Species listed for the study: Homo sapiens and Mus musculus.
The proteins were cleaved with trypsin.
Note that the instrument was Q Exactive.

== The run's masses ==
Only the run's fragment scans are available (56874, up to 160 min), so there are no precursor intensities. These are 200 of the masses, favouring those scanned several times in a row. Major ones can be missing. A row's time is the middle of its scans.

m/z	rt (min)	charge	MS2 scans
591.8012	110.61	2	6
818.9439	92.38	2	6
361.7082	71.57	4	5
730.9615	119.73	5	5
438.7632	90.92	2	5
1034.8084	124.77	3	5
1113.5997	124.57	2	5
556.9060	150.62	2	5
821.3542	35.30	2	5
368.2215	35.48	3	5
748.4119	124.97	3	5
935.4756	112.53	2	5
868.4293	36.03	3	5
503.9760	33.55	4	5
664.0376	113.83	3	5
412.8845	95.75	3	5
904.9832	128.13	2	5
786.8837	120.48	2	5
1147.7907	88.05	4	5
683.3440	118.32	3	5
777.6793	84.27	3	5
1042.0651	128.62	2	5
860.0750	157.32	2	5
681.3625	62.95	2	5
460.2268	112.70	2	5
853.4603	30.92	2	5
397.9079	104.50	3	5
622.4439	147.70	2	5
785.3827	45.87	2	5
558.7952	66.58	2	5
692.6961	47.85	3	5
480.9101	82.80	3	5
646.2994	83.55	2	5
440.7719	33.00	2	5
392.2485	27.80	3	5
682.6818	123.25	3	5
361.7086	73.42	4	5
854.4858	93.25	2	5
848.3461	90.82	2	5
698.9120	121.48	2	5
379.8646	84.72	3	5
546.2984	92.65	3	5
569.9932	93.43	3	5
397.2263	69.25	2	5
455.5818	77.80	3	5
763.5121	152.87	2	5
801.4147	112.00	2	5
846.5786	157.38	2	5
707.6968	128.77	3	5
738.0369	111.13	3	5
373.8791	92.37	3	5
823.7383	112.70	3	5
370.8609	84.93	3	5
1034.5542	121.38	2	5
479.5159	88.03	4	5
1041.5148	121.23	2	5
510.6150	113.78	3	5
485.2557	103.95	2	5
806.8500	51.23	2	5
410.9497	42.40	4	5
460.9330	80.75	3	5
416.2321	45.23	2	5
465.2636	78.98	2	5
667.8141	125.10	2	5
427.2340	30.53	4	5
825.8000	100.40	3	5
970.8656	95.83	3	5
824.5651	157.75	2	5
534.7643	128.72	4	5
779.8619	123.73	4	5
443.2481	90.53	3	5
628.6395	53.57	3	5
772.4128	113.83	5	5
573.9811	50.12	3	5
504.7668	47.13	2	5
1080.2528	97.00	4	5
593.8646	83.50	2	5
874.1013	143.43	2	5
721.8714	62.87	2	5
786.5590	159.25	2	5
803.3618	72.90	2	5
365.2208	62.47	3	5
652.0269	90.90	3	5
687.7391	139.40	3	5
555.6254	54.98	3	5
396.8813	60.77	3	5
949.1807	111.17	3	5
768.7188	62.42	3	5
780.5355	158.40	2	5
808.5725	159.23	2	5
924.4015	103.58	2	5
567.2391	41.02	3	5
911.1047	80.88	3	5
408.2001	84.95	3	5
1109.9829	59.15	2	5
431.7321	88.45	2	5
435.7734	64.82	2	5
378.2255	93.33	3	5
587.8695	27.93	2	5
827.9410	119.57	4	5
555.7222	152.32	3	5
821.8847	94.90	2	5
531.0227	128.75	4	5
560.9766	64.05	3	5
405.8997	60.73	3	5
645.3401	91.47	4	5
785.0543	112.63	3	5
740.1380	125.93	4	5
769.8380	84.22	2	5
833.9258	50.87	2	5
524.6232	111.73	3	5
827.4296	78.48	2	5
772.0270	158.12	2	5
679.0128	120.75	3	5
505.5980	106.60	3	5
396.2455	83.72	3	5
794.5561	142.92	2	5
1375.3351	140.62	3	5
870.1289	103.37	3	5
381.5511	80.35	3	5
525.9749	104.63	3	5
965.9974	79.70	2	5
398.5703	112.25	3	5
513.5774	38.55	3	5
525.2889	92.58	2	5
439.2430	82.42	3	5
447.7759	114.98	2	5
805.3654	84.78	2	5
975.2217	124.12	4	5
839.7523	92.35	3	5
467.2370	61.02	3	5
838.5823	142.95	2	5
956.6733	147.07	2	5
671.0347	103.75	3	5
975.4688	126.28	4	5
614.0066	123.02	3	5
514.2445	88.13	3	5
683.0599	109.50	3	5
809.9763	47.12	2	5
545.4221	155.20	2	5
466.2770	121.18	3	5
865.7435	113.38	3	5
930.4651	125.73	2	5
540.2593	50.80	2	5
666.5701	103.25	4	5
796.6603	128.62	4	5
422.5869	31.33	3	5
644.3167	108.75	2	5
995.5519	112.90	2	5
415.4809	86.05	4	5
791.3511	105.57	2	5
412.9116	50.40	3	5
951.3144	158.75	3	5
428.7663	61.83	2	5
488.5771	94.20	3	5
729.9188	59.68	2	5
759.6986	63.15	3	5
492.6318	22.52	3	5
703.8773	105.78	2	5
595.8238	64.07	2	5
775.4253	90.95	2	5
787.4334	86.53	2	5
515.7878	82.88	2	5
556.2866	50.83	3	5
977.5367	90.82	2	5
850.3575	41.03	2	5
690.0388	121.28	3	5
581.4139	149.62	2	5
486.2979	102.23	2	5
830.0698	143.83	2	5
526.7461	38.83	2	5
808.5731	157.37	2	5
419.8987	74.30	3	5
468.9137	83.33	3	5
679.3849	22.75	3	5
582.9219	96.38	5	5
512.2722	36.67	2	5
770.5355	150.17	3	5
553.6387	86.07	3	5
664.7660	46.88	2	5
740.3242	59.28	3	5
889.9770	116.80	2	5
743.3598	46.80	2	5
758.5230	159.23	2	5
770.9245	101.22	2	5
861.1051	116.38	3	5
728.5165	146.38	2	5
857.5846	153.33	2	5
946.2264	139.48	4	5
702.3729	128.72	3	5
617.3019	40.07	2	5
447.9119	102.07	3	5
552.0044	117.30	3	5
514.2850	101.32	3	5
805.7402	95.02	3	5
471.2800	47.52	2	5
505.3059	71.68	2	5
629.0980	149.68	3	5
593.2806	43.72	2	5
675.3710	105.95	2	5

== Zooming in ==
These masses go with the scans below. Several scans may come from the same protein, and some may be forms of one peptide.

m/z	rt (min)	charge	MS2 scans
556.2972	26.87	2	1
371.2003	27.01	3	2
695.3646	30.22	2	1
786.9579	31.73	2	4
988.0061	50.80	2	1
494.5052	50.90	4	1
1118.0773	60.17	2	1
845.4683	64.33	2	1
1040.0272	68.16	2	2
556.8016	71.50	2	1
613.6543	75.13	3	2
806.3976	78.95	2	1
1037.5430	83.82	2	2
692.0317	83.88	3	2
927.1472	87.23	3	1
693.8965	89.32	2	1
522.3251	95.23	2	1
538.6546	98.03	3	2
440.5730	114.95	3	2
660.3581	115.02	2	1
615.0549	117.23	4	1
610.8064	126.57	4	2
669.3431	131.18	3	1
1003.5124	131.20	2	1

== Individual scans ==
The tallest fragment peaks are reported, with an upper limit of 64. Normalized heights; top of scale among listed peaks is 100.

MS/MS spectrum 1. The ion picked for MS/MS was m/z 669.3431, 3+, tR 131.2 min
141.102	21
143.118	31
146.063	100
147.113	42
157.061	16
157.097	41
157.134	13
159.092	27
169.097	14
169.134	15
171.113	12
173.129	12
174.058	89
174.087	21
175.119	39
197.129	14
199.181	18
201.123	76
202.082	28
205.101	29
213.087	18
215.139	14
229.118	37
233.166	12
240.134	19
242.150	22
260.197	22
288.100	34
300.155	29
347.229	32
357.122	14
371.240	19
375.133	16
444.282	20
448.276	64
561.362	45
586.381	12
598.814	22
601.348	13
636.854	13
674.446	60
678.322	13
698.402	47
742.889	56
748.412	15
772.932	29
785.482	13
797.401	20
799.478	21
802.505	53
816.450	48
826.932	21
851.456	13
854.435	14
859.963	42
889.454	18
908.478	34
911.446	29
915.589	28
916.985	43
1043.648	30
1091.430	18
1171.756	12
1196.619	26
Candidate sequences:
- (+42.01)-MNSSDEEKQLQLITSLK, 99%
Source protein: Shootin-1 (SHTN1, A0MZ66)
Interpreted peaks: 146.063 a1, 147.113 y1, 173.129 int(SL-CO), 174.058 b1, 174.087 int(NS-CO), 197.129 int(IT-H2O), 201.123 int(SL), 202.082 int(NS), 215.139 int(IT), 242.150 int(QL), 260.197 y2, 288.100 b2, 347.229 y3, 357.122 b3-H2O, 375.133 b3, 448.276 y4, 561.362 y5, 586.381 y10(2+), 674.446 y6, 772.932 y13(2+), 785.482 y7-NH3, 802.505 y7, 816.450 y14(2+), 851.456 y15-NH3(2+), 859.963 y15(2+), 908.478 y16-NH3(2+), 915.589 y8, 916.985 y16(2+), 1043.648 y9, 1091.430 b9

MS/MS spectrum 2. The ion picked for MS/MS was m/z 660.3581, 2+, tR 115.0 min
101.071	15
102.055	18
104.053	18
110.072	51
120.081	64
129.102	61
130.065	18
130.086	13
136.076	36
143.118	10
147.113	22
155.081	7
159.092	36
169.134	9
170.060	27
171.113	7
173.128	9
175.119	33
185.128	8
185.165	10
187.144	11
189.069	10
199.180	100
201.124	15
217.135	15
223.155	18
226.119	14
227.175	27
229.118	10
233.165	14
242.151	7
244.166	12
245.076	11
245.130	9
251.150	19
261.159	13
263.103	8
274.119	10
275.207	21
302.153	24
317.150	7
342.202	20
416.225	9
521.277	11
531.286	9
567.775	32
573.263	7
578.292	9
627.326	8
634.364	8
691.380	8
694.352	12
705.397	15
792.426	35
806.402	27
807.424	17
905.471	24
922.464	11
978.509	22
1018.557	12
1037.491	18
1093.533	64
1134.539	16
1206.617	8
Candidate sequences:
- LIDWSALMDKK, 99%
Source protein: Serine/threonine-protein kinase N2 (PKN2, Q16513)
Interpreted peaks: 104.053 immonium M, 129.102 y1-H2O, 130.086 y1-NH3, 147.113 y1, 159.092 immonium W, 199.180 a2, 227.175 b2, 275.207 y2, 342.202 b3, 521.277 y4, 578.292 b10-H2O(2+), 634.364 y5, 705.397 y6, 792.426 y7, 978.509 y8, 1093.533 y9, 1206.617 y10

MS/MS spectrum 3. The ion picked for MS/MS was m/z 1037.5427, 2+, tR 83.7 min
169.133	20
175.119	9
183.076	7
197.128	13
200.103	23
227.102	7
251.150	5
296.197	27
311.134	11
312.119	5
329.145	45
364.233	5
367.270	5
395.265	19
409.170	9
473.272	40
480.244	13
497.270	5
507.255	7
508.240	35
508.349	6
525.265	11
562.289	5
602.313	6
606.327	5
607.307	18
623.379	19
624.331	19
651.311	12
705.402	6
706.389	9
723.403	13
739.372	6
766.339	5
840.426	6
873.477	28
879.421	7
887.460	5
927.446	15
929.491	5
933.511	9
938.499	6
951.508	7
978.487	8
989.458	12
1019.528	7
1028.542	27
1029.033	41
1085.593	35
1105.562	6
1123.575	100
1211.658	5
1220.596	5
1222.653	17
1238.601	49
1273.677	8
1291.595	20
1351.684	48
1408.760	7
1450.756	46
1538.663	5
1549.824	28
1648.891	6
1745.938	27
Candidate sequences:
- QAEPVVVLDPVSTHEPQTK, 99%
Source protein: Shootin-1 (SHTN1, A0MZ66)
Interpreted peaks: 169.133 int(PV-CO), 183.076 b2-NH3, 197.128 int(PV), 200.103 b2, 227.102 int(EP), 296.197 int(PVV), 311.134 b3-H2O, 312.119 b3-NH3, 329.145 b3, 395.265 int(PVVV), 409.170 b4-NH3, 473.272 y4, 497.270 a5, 507.255 b5-H2O, 508.240 b5-NH3, 508.349 int(PVVVL), 525.265 b5, 562.289 y10(2+), 602.313 y5, 606.327 b6-H2O, 607.307 b6-NH3, 623.379 int(PVVVLD), 624.331 b6, 651.311 int(PVSTHE), 705.402 b7-H2O, 723.403 b7, 739.372 y6, 840.426 y7, 873.477 y16(2+), 927.446 y8, 929.491 y17-NH3(2+), 933.511 b9-H2O, 951.508 b9, 1028.542 prec-H2O(2+), 1029.033 prec-NH3(2+), 1105.562 y10-H2O, 1123.575 y10, 1220.596 y11-H2O, 1238.601 y11, 1351.684 y12, 1450.756 y13, 1549.824 y14, 1648.891 y15, 1745.938 y16

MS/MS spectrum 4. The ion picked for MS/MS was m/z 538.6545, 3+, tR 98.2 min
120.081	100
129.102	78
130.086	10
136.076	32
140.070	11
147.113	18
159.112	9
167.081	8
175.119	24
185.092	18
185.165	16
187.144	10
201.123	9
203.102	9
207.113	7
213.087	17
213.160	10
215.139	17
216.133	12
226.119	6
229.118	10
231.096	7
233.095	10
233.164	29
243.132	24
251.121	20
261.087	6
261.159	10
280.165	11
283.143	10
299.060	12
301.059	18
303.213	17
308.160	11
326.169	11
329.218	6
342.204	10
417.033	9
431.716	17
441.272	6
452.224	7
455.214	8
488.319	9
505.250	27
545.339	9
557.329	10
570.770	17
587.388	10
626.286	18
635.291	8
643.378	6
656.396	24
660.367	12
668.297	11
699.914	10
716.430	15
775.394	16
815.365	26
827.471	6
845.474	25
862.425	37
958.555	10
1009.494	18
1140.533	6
Candidate sequences:
- SKLVEVIEEVNKVK, 99%
Source protein: Shootin-1 (SHTN1, A0MZ66)
Interpreted peaks: 129.102 y1-H2O, 130.086 y1-NH3, 147.113 y1, 216.133 b2, 329.218 b3, 488.319 y4, 557.329 b5, 587.388 y5, 643.378 y11(2+), 656.396 b6, 699.914 y12(2+), 716.430 y6, 845.474 y7, 958.555 y8
Further peaks fit a co-eluting peptide: ETLEMFSDDIEKR/3 at m/z 538.25, with 175.119 y1, 231.096 b2, 303.213 y2, 545.339 y4, 660.367 y5, 775.394 y6, 862.425 y7, 1009.494 y8, 1140.533 y9

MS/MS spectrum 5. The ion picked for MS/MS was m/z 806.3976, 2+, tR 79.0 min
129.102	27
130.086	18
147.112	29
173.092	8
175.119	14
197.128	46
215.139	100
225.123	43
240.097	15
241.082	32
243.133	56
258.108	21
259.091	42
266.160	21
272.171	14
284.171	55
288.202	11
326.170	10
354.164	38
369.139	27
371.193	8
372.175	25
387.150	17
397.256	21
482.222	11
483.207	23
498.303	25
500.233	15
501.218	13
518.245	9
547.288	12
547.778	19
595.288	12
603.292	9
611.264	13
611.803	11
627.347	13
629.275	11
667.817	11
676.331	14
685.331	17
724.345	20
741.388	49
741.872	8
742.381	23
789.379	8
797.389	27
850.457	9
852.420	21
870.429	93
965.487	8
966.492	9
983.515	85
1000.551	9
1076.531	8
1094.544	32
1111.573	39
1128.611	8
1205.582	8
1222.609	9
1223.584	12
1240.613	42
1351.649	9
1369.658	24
Candidate sequences:
- ELEEQLENETLHK, 99%
Source protein: Shootin-1 (SHTN1, A0MZ66)
Interpreted peaks: 129.102 y1-H2O, 130.086 y1-NH3, 147.112 y1, 215.139 a2, 225.123 b2-H2O, 240.097 int(EQ-H2O), 241.082 int(EE-H2O), 243.133 b2, 258.108 int(EQ), 259.091 int(EE), 266.160 y2-H2O, 284.171 y2, 354.164 b3-H2O, 369.139 int(EEQ-H2O), 371.193 y6(2+), 372.175 b3, 387.150 int(EEQ), 397.256 y3, 483.207 b4-H2O, 498.303 y4, 500.233 int(LEEQ), 501.218 b4, 547.288 y9-H2O(2+), 547.778 y9-NH3(2+), 611.264 b5-H2O, 611.803 y10-H2O(2+), 627.347 y5, 629.275 b5, 676.331 y11-H2O(2+), 685.331 y11(2+), 724.345 b6-H2O, 741.388 y6, 741.872 y12(2+), 797.389 prec-H2O(2+), 852.420 y7-H2O, 870.429 y7, 966.492 y8-NH3, 983.515 y8, 1094.544 y9-NH3, 1111.573 y9, 1222.609 y10-H2O, 1223.584 y10-NH3, 1240.613 y10, 1351.649 y11-H2O, 1369.658 y11

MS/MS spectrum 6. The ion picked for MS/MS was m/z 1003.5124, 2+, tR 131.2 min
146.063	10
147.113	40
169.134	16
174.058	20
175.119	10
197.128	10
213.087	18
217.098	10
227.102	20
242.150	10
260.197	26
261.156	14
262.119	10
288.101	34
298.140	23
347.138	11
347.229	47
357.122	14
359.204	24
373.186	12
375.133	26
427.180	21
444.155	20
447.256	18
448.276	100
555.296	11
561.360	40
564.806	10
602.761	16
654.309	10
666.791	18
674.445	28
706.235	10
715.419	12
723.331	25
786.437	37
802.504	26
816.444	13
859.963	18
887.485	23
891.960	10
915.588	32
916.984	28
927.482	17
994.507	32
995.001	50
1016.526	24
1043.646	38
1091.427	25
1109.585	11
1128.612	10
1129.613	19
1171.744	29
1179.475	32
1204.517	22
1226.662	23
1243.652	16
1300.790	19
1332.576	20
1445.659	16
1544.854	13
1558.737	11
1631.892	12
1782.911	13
The same neutral mass as scan 1, in a different charge state and at about the same time. Shared peaks include that scan's y5, y6, y7, y8, y9, y14(2+), y15(2+) and y16(2+).
Candidate sequences:
- (+42.01)-MNSSDEEKQLQLITSLK, 99%
Source protein: Shootin-1 (SHTN1, A0MZ66)
Interpreted peaks: 146.063 a1, 147.113 y1, 174.058 b1, 242.150 int(QL), 260.197 y2, 288.101 b2, 347.138 a3, 347.229 y3, 357.122 b3-H2O, 375.133 b3, 444.155 b4-H2O, 448.276 y4, 561.360 y5, 602.761 b10(2+), 666.791 b11(2+), 674.445 y6, 706.235 b6, 715.419 y12(2+), 723.331 b12(2+), 802.504 y7, 816.444 y14(2+), 859.963 y15(2+), 915.588 y8, 916.984 y16(2+), 994.507 prec-H2O(2+), 995.001 prec-NH3(2+), 1043.646 y9, 1091.427 b9, 1171.744 y10, 1204.517 b10, 1300.790 y11, 1332.576 b11, 1445.659 b12, 1544.854 y13, 1558.737 b13, 1631.892 y14

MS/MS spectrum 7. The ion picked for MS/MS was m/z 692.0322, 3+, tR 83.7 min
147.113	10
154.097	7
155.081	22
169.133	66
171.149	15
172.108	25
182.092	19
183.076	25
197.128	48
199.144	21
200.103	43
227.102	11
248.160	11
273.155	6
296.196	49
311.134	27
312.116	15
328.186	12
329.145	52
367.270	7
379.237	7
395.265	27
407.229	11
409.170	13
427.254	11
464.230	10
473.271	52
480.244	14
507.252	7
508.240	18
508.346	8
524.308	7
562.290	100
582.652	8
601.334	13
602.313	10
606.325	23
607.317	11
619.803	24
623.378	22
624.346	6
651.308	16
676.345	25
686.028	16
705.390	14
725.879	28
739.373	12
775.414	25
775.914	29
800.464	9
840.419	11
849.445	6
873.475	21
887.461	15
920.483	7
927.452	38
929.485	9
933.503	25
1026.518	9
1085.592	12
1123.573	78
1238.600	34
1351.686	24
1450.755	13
Same neutral mass as scan 3, in a different charge state and at about the same time. Recurring here: that scan's y7, y8, y10, y10(2+), y11, y12, y13 and y16(2+).
Candidate sequences:
- QAEPVVVLDPVSTHEPQTK, 99%
Source protein: Shootin-1 (SHTN1, A0MZ66)
Interpreted peaks: 147.113 y1, 169.133 int(PV-CO), 171.149 int(VV-CO), 172.108 a2, 182.092 b2-H2O, 183.076 b2-NH3, 197.128 int(PV), 199.144 int(VV), 200.103 b2, 227.102 int(EP), 248.160 y2, 296.196 int(PVV), 311.134 b3-H2O, 312.116 b3-NH3, 328.186 int(VLD), 329.145 b3, 395.265 int(PVVV), 409.170 b4-NH3, 427.254 int(VVLD), 464.230 y8(2+), 473.271 y4, 507.252 b5-H2O, 508.240 b5-NH3, 508.346 int(PVVVL), 562.290 y10(2+), 582.652 y16(3+), 602.313 y5, 606.325 b6-H2O, 619.803 y11(2+), 623.378 int(PVVVLD), 651.308 int(PVSTHE), 676.345 y12(2+), 686.028 prec-H2O(3+), 705.390 b7-H2O, 725.879 y13(2+), 739.373 y6, 775.414 y14(2+), 775.914 y14(2+) isotope, 840.419 y7, 873.475 y16(2+), 927.452 y8, 929.485 y17-NH3(2+), 933.503 b9-H2O, 1026.518 y9, 1123.573 y10, 1238.600 y11, 1351.686 y12, 1450.755 y13

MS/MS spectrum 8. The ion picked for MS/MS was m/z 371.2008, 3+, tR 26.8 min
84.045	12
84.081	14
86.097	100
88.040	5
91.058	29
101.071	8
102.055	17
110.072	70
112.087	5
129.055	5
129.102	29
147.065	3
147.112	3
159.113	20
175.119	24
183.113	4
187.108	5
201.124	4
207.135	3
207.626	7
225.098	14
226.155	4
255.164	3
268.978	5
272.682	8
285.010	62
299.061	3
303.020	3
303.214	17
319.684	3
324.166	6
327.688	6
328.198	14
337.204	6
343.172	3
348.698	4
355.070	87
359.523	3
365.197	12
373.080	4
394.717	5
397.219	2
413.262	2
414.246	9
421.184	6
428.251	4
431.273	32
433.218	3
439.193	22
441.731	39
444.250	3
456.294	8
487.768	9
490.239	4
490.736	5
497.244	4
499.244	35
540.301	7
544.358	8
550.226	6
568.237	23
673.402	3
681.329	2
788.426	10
Candidate sequences:
- HSVDELQKR, 99%
Source protein: Shootin-1 (SHTN1, A0MZ66)
Interpreted peaks: 84.045 immonium E-H2O, 84.081 immonium K-NH3, 86.097 immonium L/I, 88.040 immonium D, 101.071 immonium Q, 102.055 immonium E, 110.072 immonium H, 112.087 immonium R-NH3, 159.113 int(SV-CO), 175.119 y1, 187.108 int(SV), 207.626 y3-NH3(2+), 225.098 b2, 272.682 y4(2+), 303.214 y2, 324.166 b3, 328.198 y5-H2O(2+), 337.204 y5(2+), 365.197 prec-H2O(3+), 394.717 y6(2+), 413.262 y3-H2O, 414.246 y3-NH3, 421.184 b4-H2O, 431.273 y3, 439.193 b4, 444.250 y7(2+), 487.768 y8(2+), 544.358 y4, 550.226 b5-H2O, 568.237 b5, 673.402 y5, 788.426 y6

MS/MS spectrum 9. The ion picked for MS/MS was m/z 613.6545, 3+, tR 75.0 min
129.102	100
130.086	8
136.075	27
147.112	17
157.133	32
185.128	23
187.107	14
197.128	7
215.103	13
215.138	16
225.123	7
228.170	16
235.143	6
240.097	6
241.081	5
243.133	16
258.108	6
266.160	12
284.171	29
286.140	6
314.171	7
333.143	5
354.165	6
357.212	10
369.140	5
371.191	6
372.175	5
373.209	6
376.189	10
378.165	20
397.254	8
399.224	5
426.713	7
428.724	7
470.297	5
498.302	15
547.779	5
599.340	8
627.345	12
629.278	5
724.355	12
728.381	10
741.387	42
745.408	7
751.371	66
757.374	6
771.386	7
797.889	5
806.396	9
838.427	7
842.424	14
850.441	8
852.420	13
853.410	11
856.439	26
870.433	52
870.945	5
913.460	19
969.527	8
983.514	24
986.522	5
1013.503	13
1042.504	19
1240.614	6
Against scan 5, this peptide measures about 227.16 Da heavier. Recurring here: scan 5's y2, y3, y4, y5, y6, y7, y8 and y10. Shifted by that mass: scan 5's b2 to 470.297 (b4 here), b3 to 599.340 (b5 here), b4 to 728.381 (b6 here), b5 to 856.439 (b7 here).
Candidate sequences:
- VKELEEQLENETLHK, 99%
Source protein: Shootin-1 (SHTN1, A0MZ66)
Interpreted peaks: 129.102 y1-H2O, 130.086 y1-NH3, 147.112 y1, 197.128 int(TL-H2O), 215.138 int(TL), 225.123 int(EL-H2O), 228.170 b2, 240.097 int(EQ-H2O), 243.133 int(EL), 258.108 int(EQ), 266.160 y2-H2O, 284.171 y2, 354.165 int(ELE-H2O), 357.212 b3, 371.191 int(EQL), 372.175 int(ELE), 397.254 y3, 426.713 y7-H2O(2+), 428.724 b7(2+), 470.297 b4, 498.302 y4, 547.779 y9-NH3(2+), 599.340 b5, 627.345 y5, 724.355 y6-NH3, 728.381 b6, 741.387 y6, 797.889 y13-NH3(2+), 806.396 y13(2+), 838.427 b7-H2O, 852.420 y7-H2O, 853.410 y7-NH3, 856.439 b7, 870.433 y7, 969.527 b8, 983.514 y8, 1240.614 y10

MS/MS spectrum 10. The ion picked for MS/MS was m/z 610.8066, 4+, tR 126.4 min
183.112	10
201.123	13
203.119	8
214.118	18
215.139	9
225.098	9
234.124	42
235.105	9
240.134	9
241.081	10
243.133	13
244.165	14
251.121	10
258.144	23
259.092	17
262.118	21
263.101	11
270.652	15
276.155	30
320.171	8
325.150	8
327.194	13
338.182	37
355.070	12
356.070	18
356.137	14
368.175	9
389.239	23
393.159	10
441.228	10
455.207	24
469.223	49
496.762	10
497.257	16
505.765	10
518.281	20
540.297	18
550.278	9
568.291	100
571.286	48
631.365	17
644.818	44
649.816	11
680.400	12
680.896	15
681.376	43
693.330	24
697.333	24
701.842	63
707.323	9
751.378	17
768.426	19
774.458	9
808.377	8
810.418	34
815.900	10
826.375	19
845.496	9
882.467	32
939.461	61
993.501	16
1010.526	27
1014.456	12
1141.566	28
Candidate sequences:
- ISHMVIEEVNFMQNHLEIEK, 99%
Source protein: Shootin-1 (SHTN1, A0MZ66)
Interpreted peaks: 183.112 b2-H2O, 201.123 b2, 214.118 int(VN), 215.139 int(IE-CO), 225.098 int(SH), 234.124 int(NF-CO), 241.081 int(EE-H2O), 243.133 int(IE), 258.144 y2-H2O, 259.092 int(EE), 262.118 int(NF), 276.155 y2, 320.171 b3-H2O, 338.182 b3, 356.137 int(SHM), 368.175 int(HMV), 389.239 y3, 393.159 int(NFM), 441.228 a4, 455.207 int(SHMV), 469.223 b4, 496.762 y8-H2O(2+), 497.257 y8-NH3(2+), 505.765 y8(2+), 518.281 y4, 540.297 a5, 550.278 b5-H2O, 568.291 b5, 571.286 y9(2+), 631.365 y5, 644.818 y10(2+), 681.376 b6, 693.330 y11-NH3(2+), 701.842 y11(2+), 751.378 y12(2+), 768.426 y6, 810.418 b7, 815.900 y13(2+), 882.467 y7, 939.461 b8, 993.501 y8-NH3, 1010.526 y8, 1141.566 y9

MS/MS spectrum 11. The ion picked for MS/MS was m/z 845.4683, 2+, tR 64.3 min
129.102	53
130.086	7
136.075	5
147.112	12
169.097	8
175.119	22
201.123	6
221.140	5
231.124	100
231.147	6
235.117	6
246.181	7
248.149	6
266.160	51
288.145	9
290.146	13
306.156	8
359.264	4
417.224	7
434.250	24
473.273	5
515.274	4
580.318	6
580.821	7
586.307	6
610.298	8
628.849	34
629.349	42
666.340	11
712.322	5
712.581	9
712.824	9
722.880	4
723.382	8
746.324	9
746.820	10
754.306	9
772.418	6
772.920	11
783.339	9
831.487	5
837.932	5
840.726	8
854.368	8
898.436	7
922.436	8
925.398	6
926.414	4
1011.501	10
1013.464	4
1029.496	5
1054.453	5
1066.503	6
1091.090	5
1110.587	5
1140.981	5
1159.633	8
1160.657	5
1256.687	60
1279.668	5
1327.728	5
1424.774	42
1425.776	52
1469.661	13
Candidate sequences:
- KHPAPPPSNYEILVK, 99%
Source protein: Exosome complex exonuclease RRP44 (DIS3, Q9Y2L1)
Interpreted peaks: 129.102 y1-H2O, 130.086 y1-NH3, 136.075 immonium Y, 147.112 y1, 246.181 y2, 248.149 b2-H2O, 266.160 b2, 306.156 int(HPA), 359.264 y3, 417.224 b4-NH3, 434.250 b4, 580.318 y10(2+), 580.821 y10(2+) isotope, 628.849 y11(2+), 629.349 y11(2+) isotope, 666.340 b12(2+), 722.880 b13(2+), 723.382 b13(2+) isotope, 772.418 b14(2+), 1159.633 y10, 1256.687 y11, 1327.728 y12, 1424.774 y13, 1425.776 y13 isotope

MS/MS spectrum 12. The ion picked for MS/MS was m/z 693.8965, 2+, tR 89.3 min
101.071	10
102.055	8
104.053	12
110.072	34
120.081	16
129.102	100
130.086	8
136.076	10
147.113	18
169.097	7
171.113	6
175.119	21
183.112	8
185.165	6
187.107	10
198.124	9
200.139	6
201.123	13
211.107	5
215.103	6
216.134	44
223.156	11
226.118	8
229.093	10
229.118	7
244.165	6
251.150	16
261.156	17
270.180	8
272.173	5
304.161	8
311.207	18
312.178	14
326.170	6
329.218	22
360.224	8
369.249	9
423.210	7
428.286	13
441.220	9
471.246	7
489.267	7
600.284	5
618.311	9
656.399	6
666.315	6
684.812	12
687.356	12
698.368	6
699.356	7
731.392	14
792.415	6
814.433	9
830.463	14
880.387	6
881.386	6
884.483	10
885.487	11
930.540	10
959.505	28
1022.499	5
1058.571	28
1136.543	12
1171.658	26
Compared with scan 4, this peptide measures about 227.16 Da lighter. Recurring here: scan 4's b2, b3, b6 and y1. Shifted by that mass: scan 4's y4 to 261.156 (y2 here), y5 to 360.224 (y3 here), y6 to 489.267 (y4 here), y7 to 618.311 (y5 here), y8 to 731.392 (y6 here).
Candidate sequences:
- SKLVEVIEEVNK, 99%
Source protein: Shootin-1 (SHTN1, A0MZ66)
Interpreted peaks: 102.055 immonium E, 129.102 y1-H2O, 130.086 y1-NH3, 147.113 y1, 198.124 b2-H2O, 216.134 b2, 261.156 y2, 311.207 b3-H2O, 329.218 b3, 360.224 y3, 428.286 b4, 471.246 y8-H2O(2+), 489.267 y4, 618.311 y5, 656.399 b6, 731.392 y6, 830.463 y7, 959.505 y8, 1058.571 y9, 1171.658 y10

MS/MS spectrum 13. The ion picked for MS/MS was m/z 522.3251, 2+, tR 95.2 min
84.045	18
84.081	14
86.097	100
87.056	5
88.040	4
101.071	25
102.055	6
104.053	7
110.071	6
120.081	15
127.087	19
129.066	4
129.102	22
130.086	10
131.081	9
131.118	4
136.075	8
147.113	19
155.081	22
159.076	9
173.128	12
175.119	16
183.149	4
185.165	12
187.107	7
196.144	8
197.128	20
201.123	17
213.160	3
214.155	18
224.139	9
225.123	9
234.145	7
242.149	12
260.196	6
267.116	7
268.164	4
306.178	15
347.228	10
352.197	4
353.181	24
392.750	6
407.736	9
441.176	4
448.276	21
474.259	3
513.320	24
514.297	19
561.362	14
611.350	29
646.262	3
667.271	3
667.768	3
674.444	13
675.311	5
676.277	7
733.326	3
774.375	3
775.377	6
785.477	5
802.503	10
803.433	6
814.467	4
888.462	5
Against scan 1, the neutral mass is about 962.37 Da lighter. Recurring here: scan 1's y1, y2, y3, y4, y5, y6 and y7.
Candidate sequences:
- QLQLITSLK, 99%
Source protein: Shootin-1 (SHTN1, A0MZ66)
Interpreted peaks: 84.045 immonium Q-NH3, 84.081 immonium K-NH3, 86.097 immonium L/I, 101.071 a1, 129.102 y1-H2O, 130.086 y1-NH3, 147.113 y1, 173.128 int(SL-CO), 201.123 int(SL), 214.155 a2, 224.139 b2-H2O, 225.123 b2-NH3, 242.149 b2, 260.196 y2, 347.228 y3, 352.197 b3-H2O, 353.181 b3-NH3, 392.750 y7-H2O(2+), 448.276 y4, 513.320 prec-H2O(2+), 561.362 y5, 674.444 y6, 785.477 y7-NH3, 802.503 y7

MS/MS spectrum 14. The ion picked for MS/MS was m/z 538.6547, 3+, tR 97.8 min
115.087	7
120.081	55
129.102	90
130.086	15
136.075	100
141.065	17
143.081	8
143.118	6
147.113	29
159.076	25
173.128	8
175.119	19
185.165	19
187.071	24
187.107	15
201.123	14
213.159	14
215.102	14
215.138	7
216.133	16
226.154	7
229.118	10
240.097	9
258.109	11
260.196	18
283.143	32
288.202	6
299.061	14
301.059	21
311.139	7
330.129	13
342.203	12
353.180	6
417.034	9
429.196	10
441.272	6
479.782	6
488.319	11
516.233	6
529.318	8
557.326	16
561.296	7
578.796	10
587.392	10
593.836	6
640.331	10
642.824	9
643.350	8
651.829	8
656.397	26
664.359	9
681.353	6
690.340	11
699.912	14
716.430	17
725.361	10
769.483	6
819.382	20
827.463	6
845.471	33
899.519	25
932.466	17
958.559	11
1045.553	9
Same precursor as scan 4 and at about the same time. Recurring here: scan 4's b6, y1, y4, y5, y6, y7, y8 and y12(2+).
Candidate sequences:
- SKLVEVIEEVNKVK, 99%
Source protein: Shootin-1 (SHTN1, A0MZ66)
Interpreted peaks: 129.102 y1-H2O, 130.086 y1-NH3, 147.113 y1, 216.133 b2, 342.203 int(LVE), 441.272 int(LVEV), 479.782 y8(2+), 488.319 y4, 529.318 y9(2+), 557.326 b5, 587.392 y5, 593.836 y10(2+), 656.397 b6, 699.912 y12(2+), 716.430 y6, 769.483 b7, 827.463 y7-H2O, 845.471 y7, 958.559 y8

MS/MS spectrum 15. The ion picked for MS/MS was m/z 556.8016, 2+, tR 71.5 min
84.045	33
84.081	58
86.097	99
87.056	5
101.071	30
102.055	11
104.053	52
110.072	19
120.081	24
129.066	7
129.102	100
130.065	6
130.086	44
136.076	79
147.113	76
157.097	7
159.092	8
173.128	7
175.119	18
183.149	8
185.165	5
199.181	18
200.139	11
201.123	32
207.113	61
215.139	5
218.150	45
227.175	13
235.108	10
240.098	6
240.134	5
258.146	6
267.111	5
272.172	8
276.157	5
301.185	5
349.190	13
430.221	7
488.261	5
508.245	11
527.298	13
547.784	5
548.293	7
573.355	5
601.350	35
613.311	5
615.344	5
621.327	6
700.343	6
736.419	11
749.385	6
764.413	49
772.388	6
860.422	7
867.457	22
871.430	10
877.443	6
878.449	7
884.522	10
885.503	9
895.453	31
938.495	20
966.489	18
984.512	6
Candidate sequences:
- RISMLYMAK, 99%
Source protein: Shootin-1 (SHTN1, A0MZ66)
Interpreted peaks: 84.081 immonium K-NH3, 86.097 immonium L/I, 104.053 immonium M, 129.102 y1-H2O, 130.086 y1-NH3, 136.076 immonium Y, 147.113 y1, 200.139 y2-H2O, 201.123 y2-NH3, 218.150 y2, 349.190 y3, 488.261 b4, 548.293 prec-NH3(2+), 573.355 a5, 601.350 b5, 736.419 a6, 764.413 b6, 867.457 a7, 877.443 b7-H2O, 895.453 b7, 938.495 a8, 966.489 b8

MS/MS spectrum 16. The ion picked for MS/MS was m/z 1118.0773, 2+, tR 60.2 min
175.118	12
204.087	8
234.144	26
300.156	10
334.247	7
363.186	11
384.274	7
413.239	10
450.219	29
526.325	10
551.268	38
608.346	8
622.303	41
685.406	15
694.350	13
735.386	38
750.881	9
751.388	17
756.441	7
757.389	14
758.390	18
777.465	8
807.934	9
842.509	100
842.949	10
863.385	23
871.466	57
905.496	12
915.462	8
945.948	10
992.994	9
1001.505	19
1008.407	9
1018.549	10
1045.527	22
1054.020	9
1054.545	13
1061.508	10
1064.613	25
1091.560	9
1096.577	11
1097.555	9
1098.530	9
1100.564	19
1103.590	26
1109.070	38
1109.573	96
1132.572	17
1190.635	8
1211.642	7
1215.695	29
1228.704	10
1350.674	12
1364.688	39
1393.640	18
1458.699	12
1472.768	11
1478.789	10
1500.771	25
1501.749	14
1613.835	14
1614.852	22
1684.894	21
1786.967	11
Candidate sequences:
- RKVTAEADSSSPTGILATSESK, 99%
Source protein: Shootin-1 (SHTN1, A0MZ66)
Interpreted peaks: 234.144 y2, 363.186 y3, 384.274 b3, 450.219 y4, 551.268 y5, 622.303 y6, 685.406 b6, 694.350 b14(2+), 735.386 y7, 750.881 b15(2+), 751.388 b15(2+) isotope, 756.441 b7, 842.949 b17(2+), 871.466 b8, 905.496 y9, 992.994 b20-NH3(2+), 1001.505 b20(2+), 1045.527 b10, 1103.590 y11, 1109.070 prec-H2O(2+), 1109.573 prec-NH3(2+), 1132.572 b11, 1190.635 y12, 1364.688 y14, 1472.768 a15, 1500.771 b15, 1613.835 b16, 1614.852 b16 isotope, 1684.894 b17

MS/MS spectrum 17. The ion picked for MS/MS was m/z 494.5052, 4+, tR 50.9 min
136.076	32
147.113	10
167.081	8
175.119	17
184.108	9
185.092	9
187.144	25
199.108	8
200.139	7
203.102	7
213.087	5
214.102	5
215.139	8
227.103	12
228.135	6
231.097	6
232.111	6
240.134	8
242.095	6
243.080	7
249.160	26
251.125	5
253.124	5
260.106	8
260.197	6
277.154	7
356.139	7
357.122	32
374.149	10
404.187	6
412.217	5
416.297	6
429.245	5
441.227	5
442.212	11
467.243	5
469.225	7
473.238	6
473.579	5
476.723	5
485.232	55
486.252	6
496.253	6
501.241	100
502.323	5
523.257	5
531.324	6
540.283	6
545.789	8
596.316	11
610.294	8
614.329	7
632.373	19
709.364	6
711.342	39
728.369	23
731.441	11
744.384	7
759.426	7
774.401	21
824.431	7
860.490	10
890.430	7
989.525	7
Candidate sequences:
- EKATQPETTEEVTDLKR, 99%
Source protein: Shootin-1 (SHTN1, A0MZ66)
Interpreted peaks: 175.119 y1, 200.139 y3-NH3(2+), 240.134 b2-H2O, 412.217 b4-H2O, 416.297 y3, 429.245 int(KATQ), 473.238 y12(3+), 485.232 b9-NH3(2+), 531.324 y4, 540.283 b5-H2O, 545.789 y9(2+), 596.316 y10(2+), 632.373 y5, 709.364 y12(2+), 731.441 y6, 860.490 y7, 989.525 y8
Further peaks fit a co-eluting peptide: QMNIPGGDR/2 at m/z 494.24, with 260.106 b2, 374.149 b3, 404.187 y4, 501.241 y5, 614.329 y6, 728.369 y7

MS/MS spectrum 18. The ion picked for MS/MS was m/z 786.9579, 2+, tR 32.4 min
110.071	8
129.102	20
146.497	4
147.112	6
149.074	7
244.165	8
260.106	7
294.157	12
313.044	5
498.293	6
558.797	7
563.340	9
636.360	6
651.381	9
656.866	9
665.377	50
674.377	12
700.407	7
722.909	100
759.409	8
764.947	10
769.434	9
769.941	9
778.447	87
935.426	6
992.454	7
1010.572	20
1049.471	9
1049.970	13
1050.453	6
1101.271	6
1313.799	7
Candidate sequences:
- GVHLRPVNQTARPK, 90%
Source protein: Shootin-1 (SHTN1, A0MZ66)
Interpreted peaks: 110.071 immonium H, 129.102 a2, 147.112 y1, 244.165 y2, 294.157 b3, 563.340 b5, 656.866 b12-NH3(2+), 665.377 b12(2+), 700.407 y6, 778.447 prec-NH3(2+), 1010.572 y9

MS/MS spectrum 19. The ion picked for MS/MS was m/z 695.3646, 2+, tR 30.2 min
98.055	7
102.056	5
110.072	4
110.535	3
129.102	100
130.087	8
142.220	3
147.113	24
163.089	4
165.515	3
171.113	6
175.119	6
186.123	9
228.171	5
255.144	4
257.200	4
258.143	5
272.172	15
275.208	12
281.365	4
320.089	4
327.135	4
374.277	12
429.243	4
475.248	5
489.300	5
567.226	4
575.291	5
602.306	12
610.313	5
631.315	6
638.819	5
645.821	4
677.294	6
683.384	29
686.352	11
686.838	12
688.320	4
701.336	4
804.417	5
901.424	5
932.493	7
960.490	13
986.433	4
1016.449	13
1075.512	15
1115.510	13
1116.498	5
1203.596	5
Candidate sequences:
- LGASEKDAEDVKK, 99%
Source protein: Serine/threonine-protein kinase N2 (PKN2, Q16513)
Interpreted peaks: 102.056 immonium E, 129.102 y1-H2O, 130.087 y1-NH3, 147.113 y1, 171.113 b2, 275.208 y2, 374.277 y3, 489.300 y4, 610.313 y11(2+), 638.819 y12(2+), 686.352 prec-H2O(2+), 686.838 prec-NH3(2+), 701.336 b7, 804.417 y7, 901.424 b9, 932.493 y8, 1016.449 b10, 1115.510 b11

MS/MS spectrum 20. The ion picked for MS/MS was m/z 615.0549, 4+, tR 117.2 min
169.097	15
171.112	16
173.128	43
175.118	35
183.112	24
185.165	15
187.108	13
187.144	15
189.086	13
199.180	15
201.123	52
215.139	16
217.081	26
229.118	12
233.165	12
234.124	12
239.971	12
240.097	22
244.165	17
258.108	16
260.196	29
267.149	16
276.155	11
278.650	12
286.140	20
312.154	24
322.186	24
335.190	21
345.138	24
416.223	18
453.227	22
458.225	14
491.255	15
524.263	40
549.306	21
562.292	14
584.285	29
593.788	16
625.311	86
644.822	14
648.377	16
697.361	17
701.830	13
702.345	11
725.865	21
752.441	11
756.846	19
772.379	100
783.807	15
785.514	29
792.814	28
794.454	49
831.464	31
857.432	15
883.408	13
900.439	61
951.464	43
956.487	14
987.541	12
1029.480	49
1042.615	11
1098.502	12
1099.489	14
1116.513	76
Candidate sequences: unidentified

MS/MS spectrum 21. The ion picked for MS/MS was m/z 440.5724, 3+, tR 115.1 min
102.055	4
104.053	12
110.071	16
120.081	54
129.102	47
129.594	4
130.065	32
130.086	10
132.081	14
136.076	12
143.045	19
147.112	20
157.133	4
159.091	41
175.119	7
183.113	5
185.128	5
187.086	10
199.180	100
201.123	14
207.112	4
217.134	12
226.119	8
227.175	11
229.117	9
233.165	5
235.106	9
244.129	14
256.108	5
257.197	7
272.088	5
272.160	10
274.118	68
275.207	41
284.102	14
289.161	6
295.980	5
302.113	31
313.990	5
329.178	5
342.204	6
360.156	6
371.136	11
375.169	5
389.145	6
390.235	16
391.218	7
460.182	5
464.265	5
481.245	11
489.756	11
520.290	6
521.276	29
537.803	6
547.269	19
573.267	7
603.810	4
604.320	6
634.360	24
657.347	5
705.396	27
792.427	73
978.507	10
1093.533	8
Same neutral mass as scan 2, in a different charge state and at about the same time. Recurring here: scan 2's y1, y2, y4, y5, y6, y7, y8 and y9.
Candidate sequences:
- LIDWSALMDKK, 99%
Source protein: Serine/threonine-protein kinase N2 (PKN2, Q16513)
Interpreted peaks: 104.053 immonium M, 129.102 y1-H2O, 129.594 y2-NH3(2+), 130.086 y1-NH3, 147.112 y1, 157.133 int(AL-CO), 159.091 immonium W, 185.128 int(AL), 199.180 a2, 201.123 int(ID-CO), 227.175 b2, 229.117 int(ID), 244.129 int(DK), 256.108 int(WS-H2O), 257.197 y2-H2O, 272.160 int(SAL), 274.118 int(WS), 275.207 y2, 302.113 int(DW), 342.204 b3, 360.156 int(LMD), 371.136 int(DWS-H2O), 375.169 int(MDK), 389.145 int(DWS), 390.235 y3, 460.182 int(DWSA), 481.245 y8-NH3(2+), 489.756 y8(2+), 521.276 y4, 547.269 y9(2+), 603.810 y10(2+), 634.360 y5, 705.396 y6, 792.427 y7, 978.507 y8, 1093.533 y9

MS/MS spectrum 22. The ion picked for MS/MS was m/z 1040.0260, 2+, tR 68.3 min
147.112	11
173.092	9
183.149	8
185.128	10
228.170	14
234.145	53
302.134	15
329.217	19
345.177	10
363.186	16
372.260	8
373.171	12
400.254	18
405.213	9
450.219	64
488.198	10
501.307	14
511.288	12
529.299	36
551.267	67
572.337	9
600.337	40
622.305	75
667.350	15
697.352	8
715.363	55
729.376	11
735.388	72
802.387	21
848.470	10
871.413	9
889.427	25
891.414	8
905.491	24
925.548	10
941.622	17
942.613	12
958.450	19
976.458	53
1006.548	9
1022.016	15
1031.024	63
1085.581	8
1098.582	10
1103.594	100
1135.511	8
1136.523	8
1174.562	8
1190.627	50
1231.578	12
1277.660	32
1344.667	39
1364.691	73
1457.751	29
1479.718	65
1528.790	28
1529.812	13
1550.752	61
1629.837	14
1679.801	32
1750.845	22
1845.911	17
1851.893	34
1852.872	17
Compared with scan 16, the neutral mass is about 156.10 Da lighter. Recurring here: scan 16's y4, y5, y6, y7, y9, y11, y12 and y14. Shifted by that mass: that scan's b3 to 228.170 (b2 here), b6 to 529.299 (b5 here), b7 to 600.337 (b6 here), b8 to 715.363 (b7 here), b10 to 889.427 (b9 here).
Candidate sequences:
- KVTAEADSSSPTGILATSESK, 99%
Source protein: Shootin-1 (SHTN1, A0MZ66)
Interpreted peaks: 147.112 y1, 173.092 int(TA), 185.128 int(LA), 228.170 b2, 234.145 y2, 302.134 int(TAE), 329.217 b3, 345.177 y3-H2O, 363.186 y3, 372.260 a4, 373.171 int(TAEA), 400.254 b4, 450.219 y4, 501.307 a5, 511.288 b5-H2O, 529.299 b5, 551.267 y5, 572.337 a6, 600.337 b6, 622.305 y6, 697.352 b7-H2O, 715.363 b7, 729.376 b15(2+), 735.388 y7, 802.387 b8, 848.470 y8, 871.413 b9-H2O, 889.427 b9, 905.491 y9, 958.450 b10-H2O, 976.458 b10, 1006.548 y10, 1031.024 prec-H2O(2+), 1085.581 y11-H2O, 1103.594 y11, 1174.562 b12, 1190.627 y12, 1231.578 b13, 1277.660 y13, 1344.667 b14, 1364.691 y14, 1457.751 b15, 1479.718 y15, 1528.790 b16, 1550.752 y16, 1629.837 b17, 1679.801 y17, 1750.845 y18, 1845.911 b19, 1851.893 y19

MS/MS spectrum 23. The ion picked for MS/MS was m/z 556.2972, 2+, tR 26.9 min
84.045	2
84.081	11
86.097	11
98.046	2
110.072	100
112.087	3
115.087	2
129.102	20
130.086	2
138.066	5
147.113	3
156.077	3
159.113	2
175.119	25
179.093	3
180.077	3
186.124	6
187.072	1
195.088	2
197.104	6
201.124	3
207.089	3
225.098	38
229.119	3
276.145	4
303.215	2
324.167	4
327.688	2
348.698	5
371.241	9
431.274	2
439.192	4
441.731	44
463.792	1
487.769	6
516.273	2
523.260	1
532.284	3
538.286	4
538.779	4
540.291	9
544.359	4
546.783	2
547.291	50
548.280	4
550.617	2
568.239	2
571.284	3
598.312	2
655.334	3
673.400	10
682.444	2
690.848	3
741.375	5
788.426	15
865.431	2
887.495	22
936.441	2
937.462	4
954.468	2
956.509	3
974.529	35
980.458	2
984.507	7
The same neutral mass as scan 8, at another charge and at about the same time. Shared peaks include scan 8's b5, y1, y2, y3, y4, y5, y6 and y8(2+).
Candidate sequences:
- HSVDELQKR, 99%
Source protein: Shootin-1 (SHTN1, A0MZ66)
Interpreted peaks: 84.045 immonium E-H2O, 84.081 immonium K-NH3, 86.097 immonium L/I, 110.072 immonium H, 112.087 immonium R-NH3, 175.119 y1, 197.104 a2, 207.089 b2-H2O, 225.098 b2, 303.215 y2, 324.167 b3, 431.274 y3, 439.192 b4, 487.769 y8(2+), 544.359 y4, 547.291 prec-H2O(2+), 568.239 b5, 673.400 y5, 788.426 y6, 887.495 y7, 956.509 y8-H2O, 974.529 y8

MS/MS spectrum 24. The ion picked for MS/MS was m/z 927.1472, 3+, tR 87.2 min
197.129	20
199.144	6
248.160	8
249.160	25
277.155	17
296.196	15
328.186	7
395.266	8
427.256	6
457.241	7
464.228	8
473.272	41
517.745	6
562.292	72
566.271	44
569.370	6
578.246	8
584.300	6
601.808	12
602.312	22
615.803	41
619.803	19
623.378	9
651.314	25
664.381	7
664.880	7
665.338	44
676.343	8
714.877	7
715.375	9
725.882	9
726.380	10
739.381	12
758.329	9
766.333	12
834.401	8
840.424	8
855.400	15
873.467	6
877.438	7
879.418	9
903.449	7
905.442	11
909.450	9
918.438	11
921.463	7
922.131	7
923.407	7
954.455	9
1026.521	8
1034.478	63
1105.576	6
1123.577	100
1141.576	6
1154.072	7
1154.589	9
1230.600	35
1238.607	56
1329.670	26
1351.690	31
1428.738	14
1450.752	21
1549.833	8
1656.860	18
Compared with scan 7, this peptide measures about 705.35 Da heavier. The peaks in common include scan 7's y10(2+), y11, y11(2+), y12, y12(2+), y13, y13(2+) and y16(2+). Moved by the same mass: scan 7's b2 to 905.442 (b8 here), b3 to 1034.478 (b9 here).
Candidate sequences:
- YIDGEKQAEPVVVLDPVSTHEPQTK, 99%
Source protein: Shootin-1 (SHTN1, A0MZ66)
Interpreted peaks: 197.129 int(PV), 199.144 int(VV), 248.160 y2, 249.160 a2, 277.155 b2, 296.196 int(PVV), 328.186 int(VLD), 395.266 int(PVVV), 427.256 int(VVLD), 457.241 int(EKQA), 464.228 y8(2+), 473.272 y4, 517.745 b9(2+), 562.292 y10(2+), 566.271 b10(2+), 578.246 b5, 584.300 y5-H2O, 602.312 y5, 615.803 b11(2+), 619.803 y11(2+), 623.378 int(PVVVLD), 651.314 int(PVSTHE), 665.338 b12(2+), 676.343 y12(2+), 714.877 b13(2+), 715.375 b13(2+) isotope, 725.882 y13(2+), 726.380 y13(2+) isotope, 739.381 y6, 834.401 b7, 840.424 y7, 873.467 y16(2+), 877.438 a8, 905.442 b8, 909.450 y8-H2O, 921.463 prec-NH3(3+), 1026.521 y9, 1034.478 b9, 1105.576 y10-H2O, 1123.577 y10, 1154.072 b21(2+), 1230.600 b11, 1238.607 y11, 1329.670 b12, 1351.690 y12, 1428.738 b13, 1450.752 y13, 1549.833 y14, 1656.860 b15

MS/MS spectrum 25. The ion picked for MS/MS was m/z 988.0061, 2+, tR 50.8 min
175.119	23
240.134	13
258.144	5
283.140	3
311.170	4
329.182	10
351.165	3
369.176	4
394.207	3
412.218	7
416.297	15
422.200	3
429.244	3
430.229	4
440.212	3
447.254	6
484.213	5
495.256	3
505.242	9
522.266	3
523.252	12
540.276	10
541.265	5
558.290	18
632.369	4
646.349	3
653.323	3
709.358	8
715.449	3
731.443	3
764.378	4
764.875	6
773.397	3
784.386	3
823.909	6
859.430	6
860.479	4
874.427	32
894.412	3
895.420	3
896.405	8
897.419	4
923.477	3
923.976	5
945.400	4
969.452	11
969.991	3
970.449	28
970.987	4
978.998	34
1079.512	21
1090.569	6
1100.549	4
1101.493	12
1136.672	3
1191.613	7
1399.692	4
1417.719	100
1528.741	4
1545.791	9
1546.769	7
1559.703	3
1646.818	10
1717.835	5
Same neutral mass as scan 17, at another charge and at about the same time. Shared peaks include that scan's y1, y3, y5, y6, y7 and y12(2+).
Candidate sequences:
- EKATQPETTEEVTDLKR, 99%
Source protein: Shootin-1 (SHTN1, A0MZ66)
Interpreted peaks: 175.119 y1, 240.134 b2-H2O, 258.144 b2, 311.170 b3-H2O, 329.182 b3, 412.218 b4-H2O, 416.297 y3, 429.244 int(KATQ), 430.229 b4, 540.276 b5-H2O, 541.265 b5-NH3, 558.290 b5, 632.369 y5, 709.358 y12(2+), 731.443 y6, 764.378 y13-H2O(2+), 764.875 y13-NH3(2+), 773.397 y13(2+), 784.386 b7, 823.909 y14(2+), 859.430 y15(2+), 860.479 y7, 923.477 y16(2+), 923.976 y16(2+) isotope, 969.452 b9-NH3, 978.998 prec-H2O(2+), 1090.569 y9, 1191.613 y10, 1399.692 y12-H2O, 1417.719 y12, 1528.741 y13-NH3, 1545.791 y13, 1559.703 b14, 1646.818 y14, 1717.835 y15

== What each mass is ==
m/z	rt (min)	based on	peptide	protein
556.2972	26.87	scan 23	HSVDELQKR	SHTN1
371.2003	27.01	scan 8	HSVDELQKR	SHTN1
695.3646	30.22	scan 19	LGASEKDAEDVKK	PKN2
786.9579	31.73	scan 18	GVHLRPVNQTARPK	SHTN1
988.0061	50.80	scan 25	EKATQPETTEEVTDLKR	SHTN1
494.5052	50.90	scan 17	EKATQPETTEEVTDLKR	SHTN1
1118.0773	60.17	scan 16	RKVTAEADSSSPTGILATSESK	SHTN1
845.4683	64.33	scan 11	KHPAPPPSNYEILVK	DIS3
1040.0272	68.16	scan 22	KVTAEADSSSPTGILATSESK	SHTN1
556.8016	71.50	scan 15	RISMLYMAK	SHTN1
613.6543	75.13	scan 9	VKELEEQLENETLHK	SHTN1
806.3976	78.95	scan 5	ELEEQLENETLHK	SHTN1
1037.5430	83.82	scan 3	QAEPVVVLDPVSTHEPQTK	SHTN1
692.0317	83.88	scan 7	QAEPVVVLDPVSTHEPQTK	SHTN1
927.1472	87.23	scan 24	YIDGEKQAEPVVVLDPVSTHEPQTK	SHTN1
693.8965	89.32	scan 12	SKLVEVIEEVNK	SHTN1
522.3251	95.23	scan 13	QLQLITSLK	SHTN1
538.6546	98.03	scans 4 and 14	SKLVEVIEEVNKVK	SHTN1
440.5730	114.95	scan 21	LIDWSALMDKK	PKN2
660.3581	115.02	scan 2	LIDWSALMDKK	PKN2
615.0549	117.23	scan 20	unknown	-
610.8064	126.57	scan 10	ISHMVIEEVNFMQNHLEIEK	SHTN1
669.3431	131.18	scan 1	(+42.01)-MNSSDEEKQLQLITSLK	SHTN1
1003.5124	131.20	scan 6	(+42.01)-MNSSDEEKQLQLITSLK	SHTN1

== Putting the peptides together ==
- Scans 1, 3, 4, 5, 6, 7, 8, 9, 10, 12, 13, 14, 15, 16, 17, 18, 22, 23, 24 and 25: 15 peptides of Shootin-1 (SHTN1, A0MZ66). These scans cover residues 1-17, 58-77, 99-107, 170-183, 287-301, 336-344, 391-407, 420-433, 484-505 and 569-593 of its 631 residues.
- Scans 2, 19 and 21: 2 peptides of Serine/threonine-protein kinase N2 (PKN2, Q16513). These scans cover residues 900-912 and 918-928 of its 984 residues.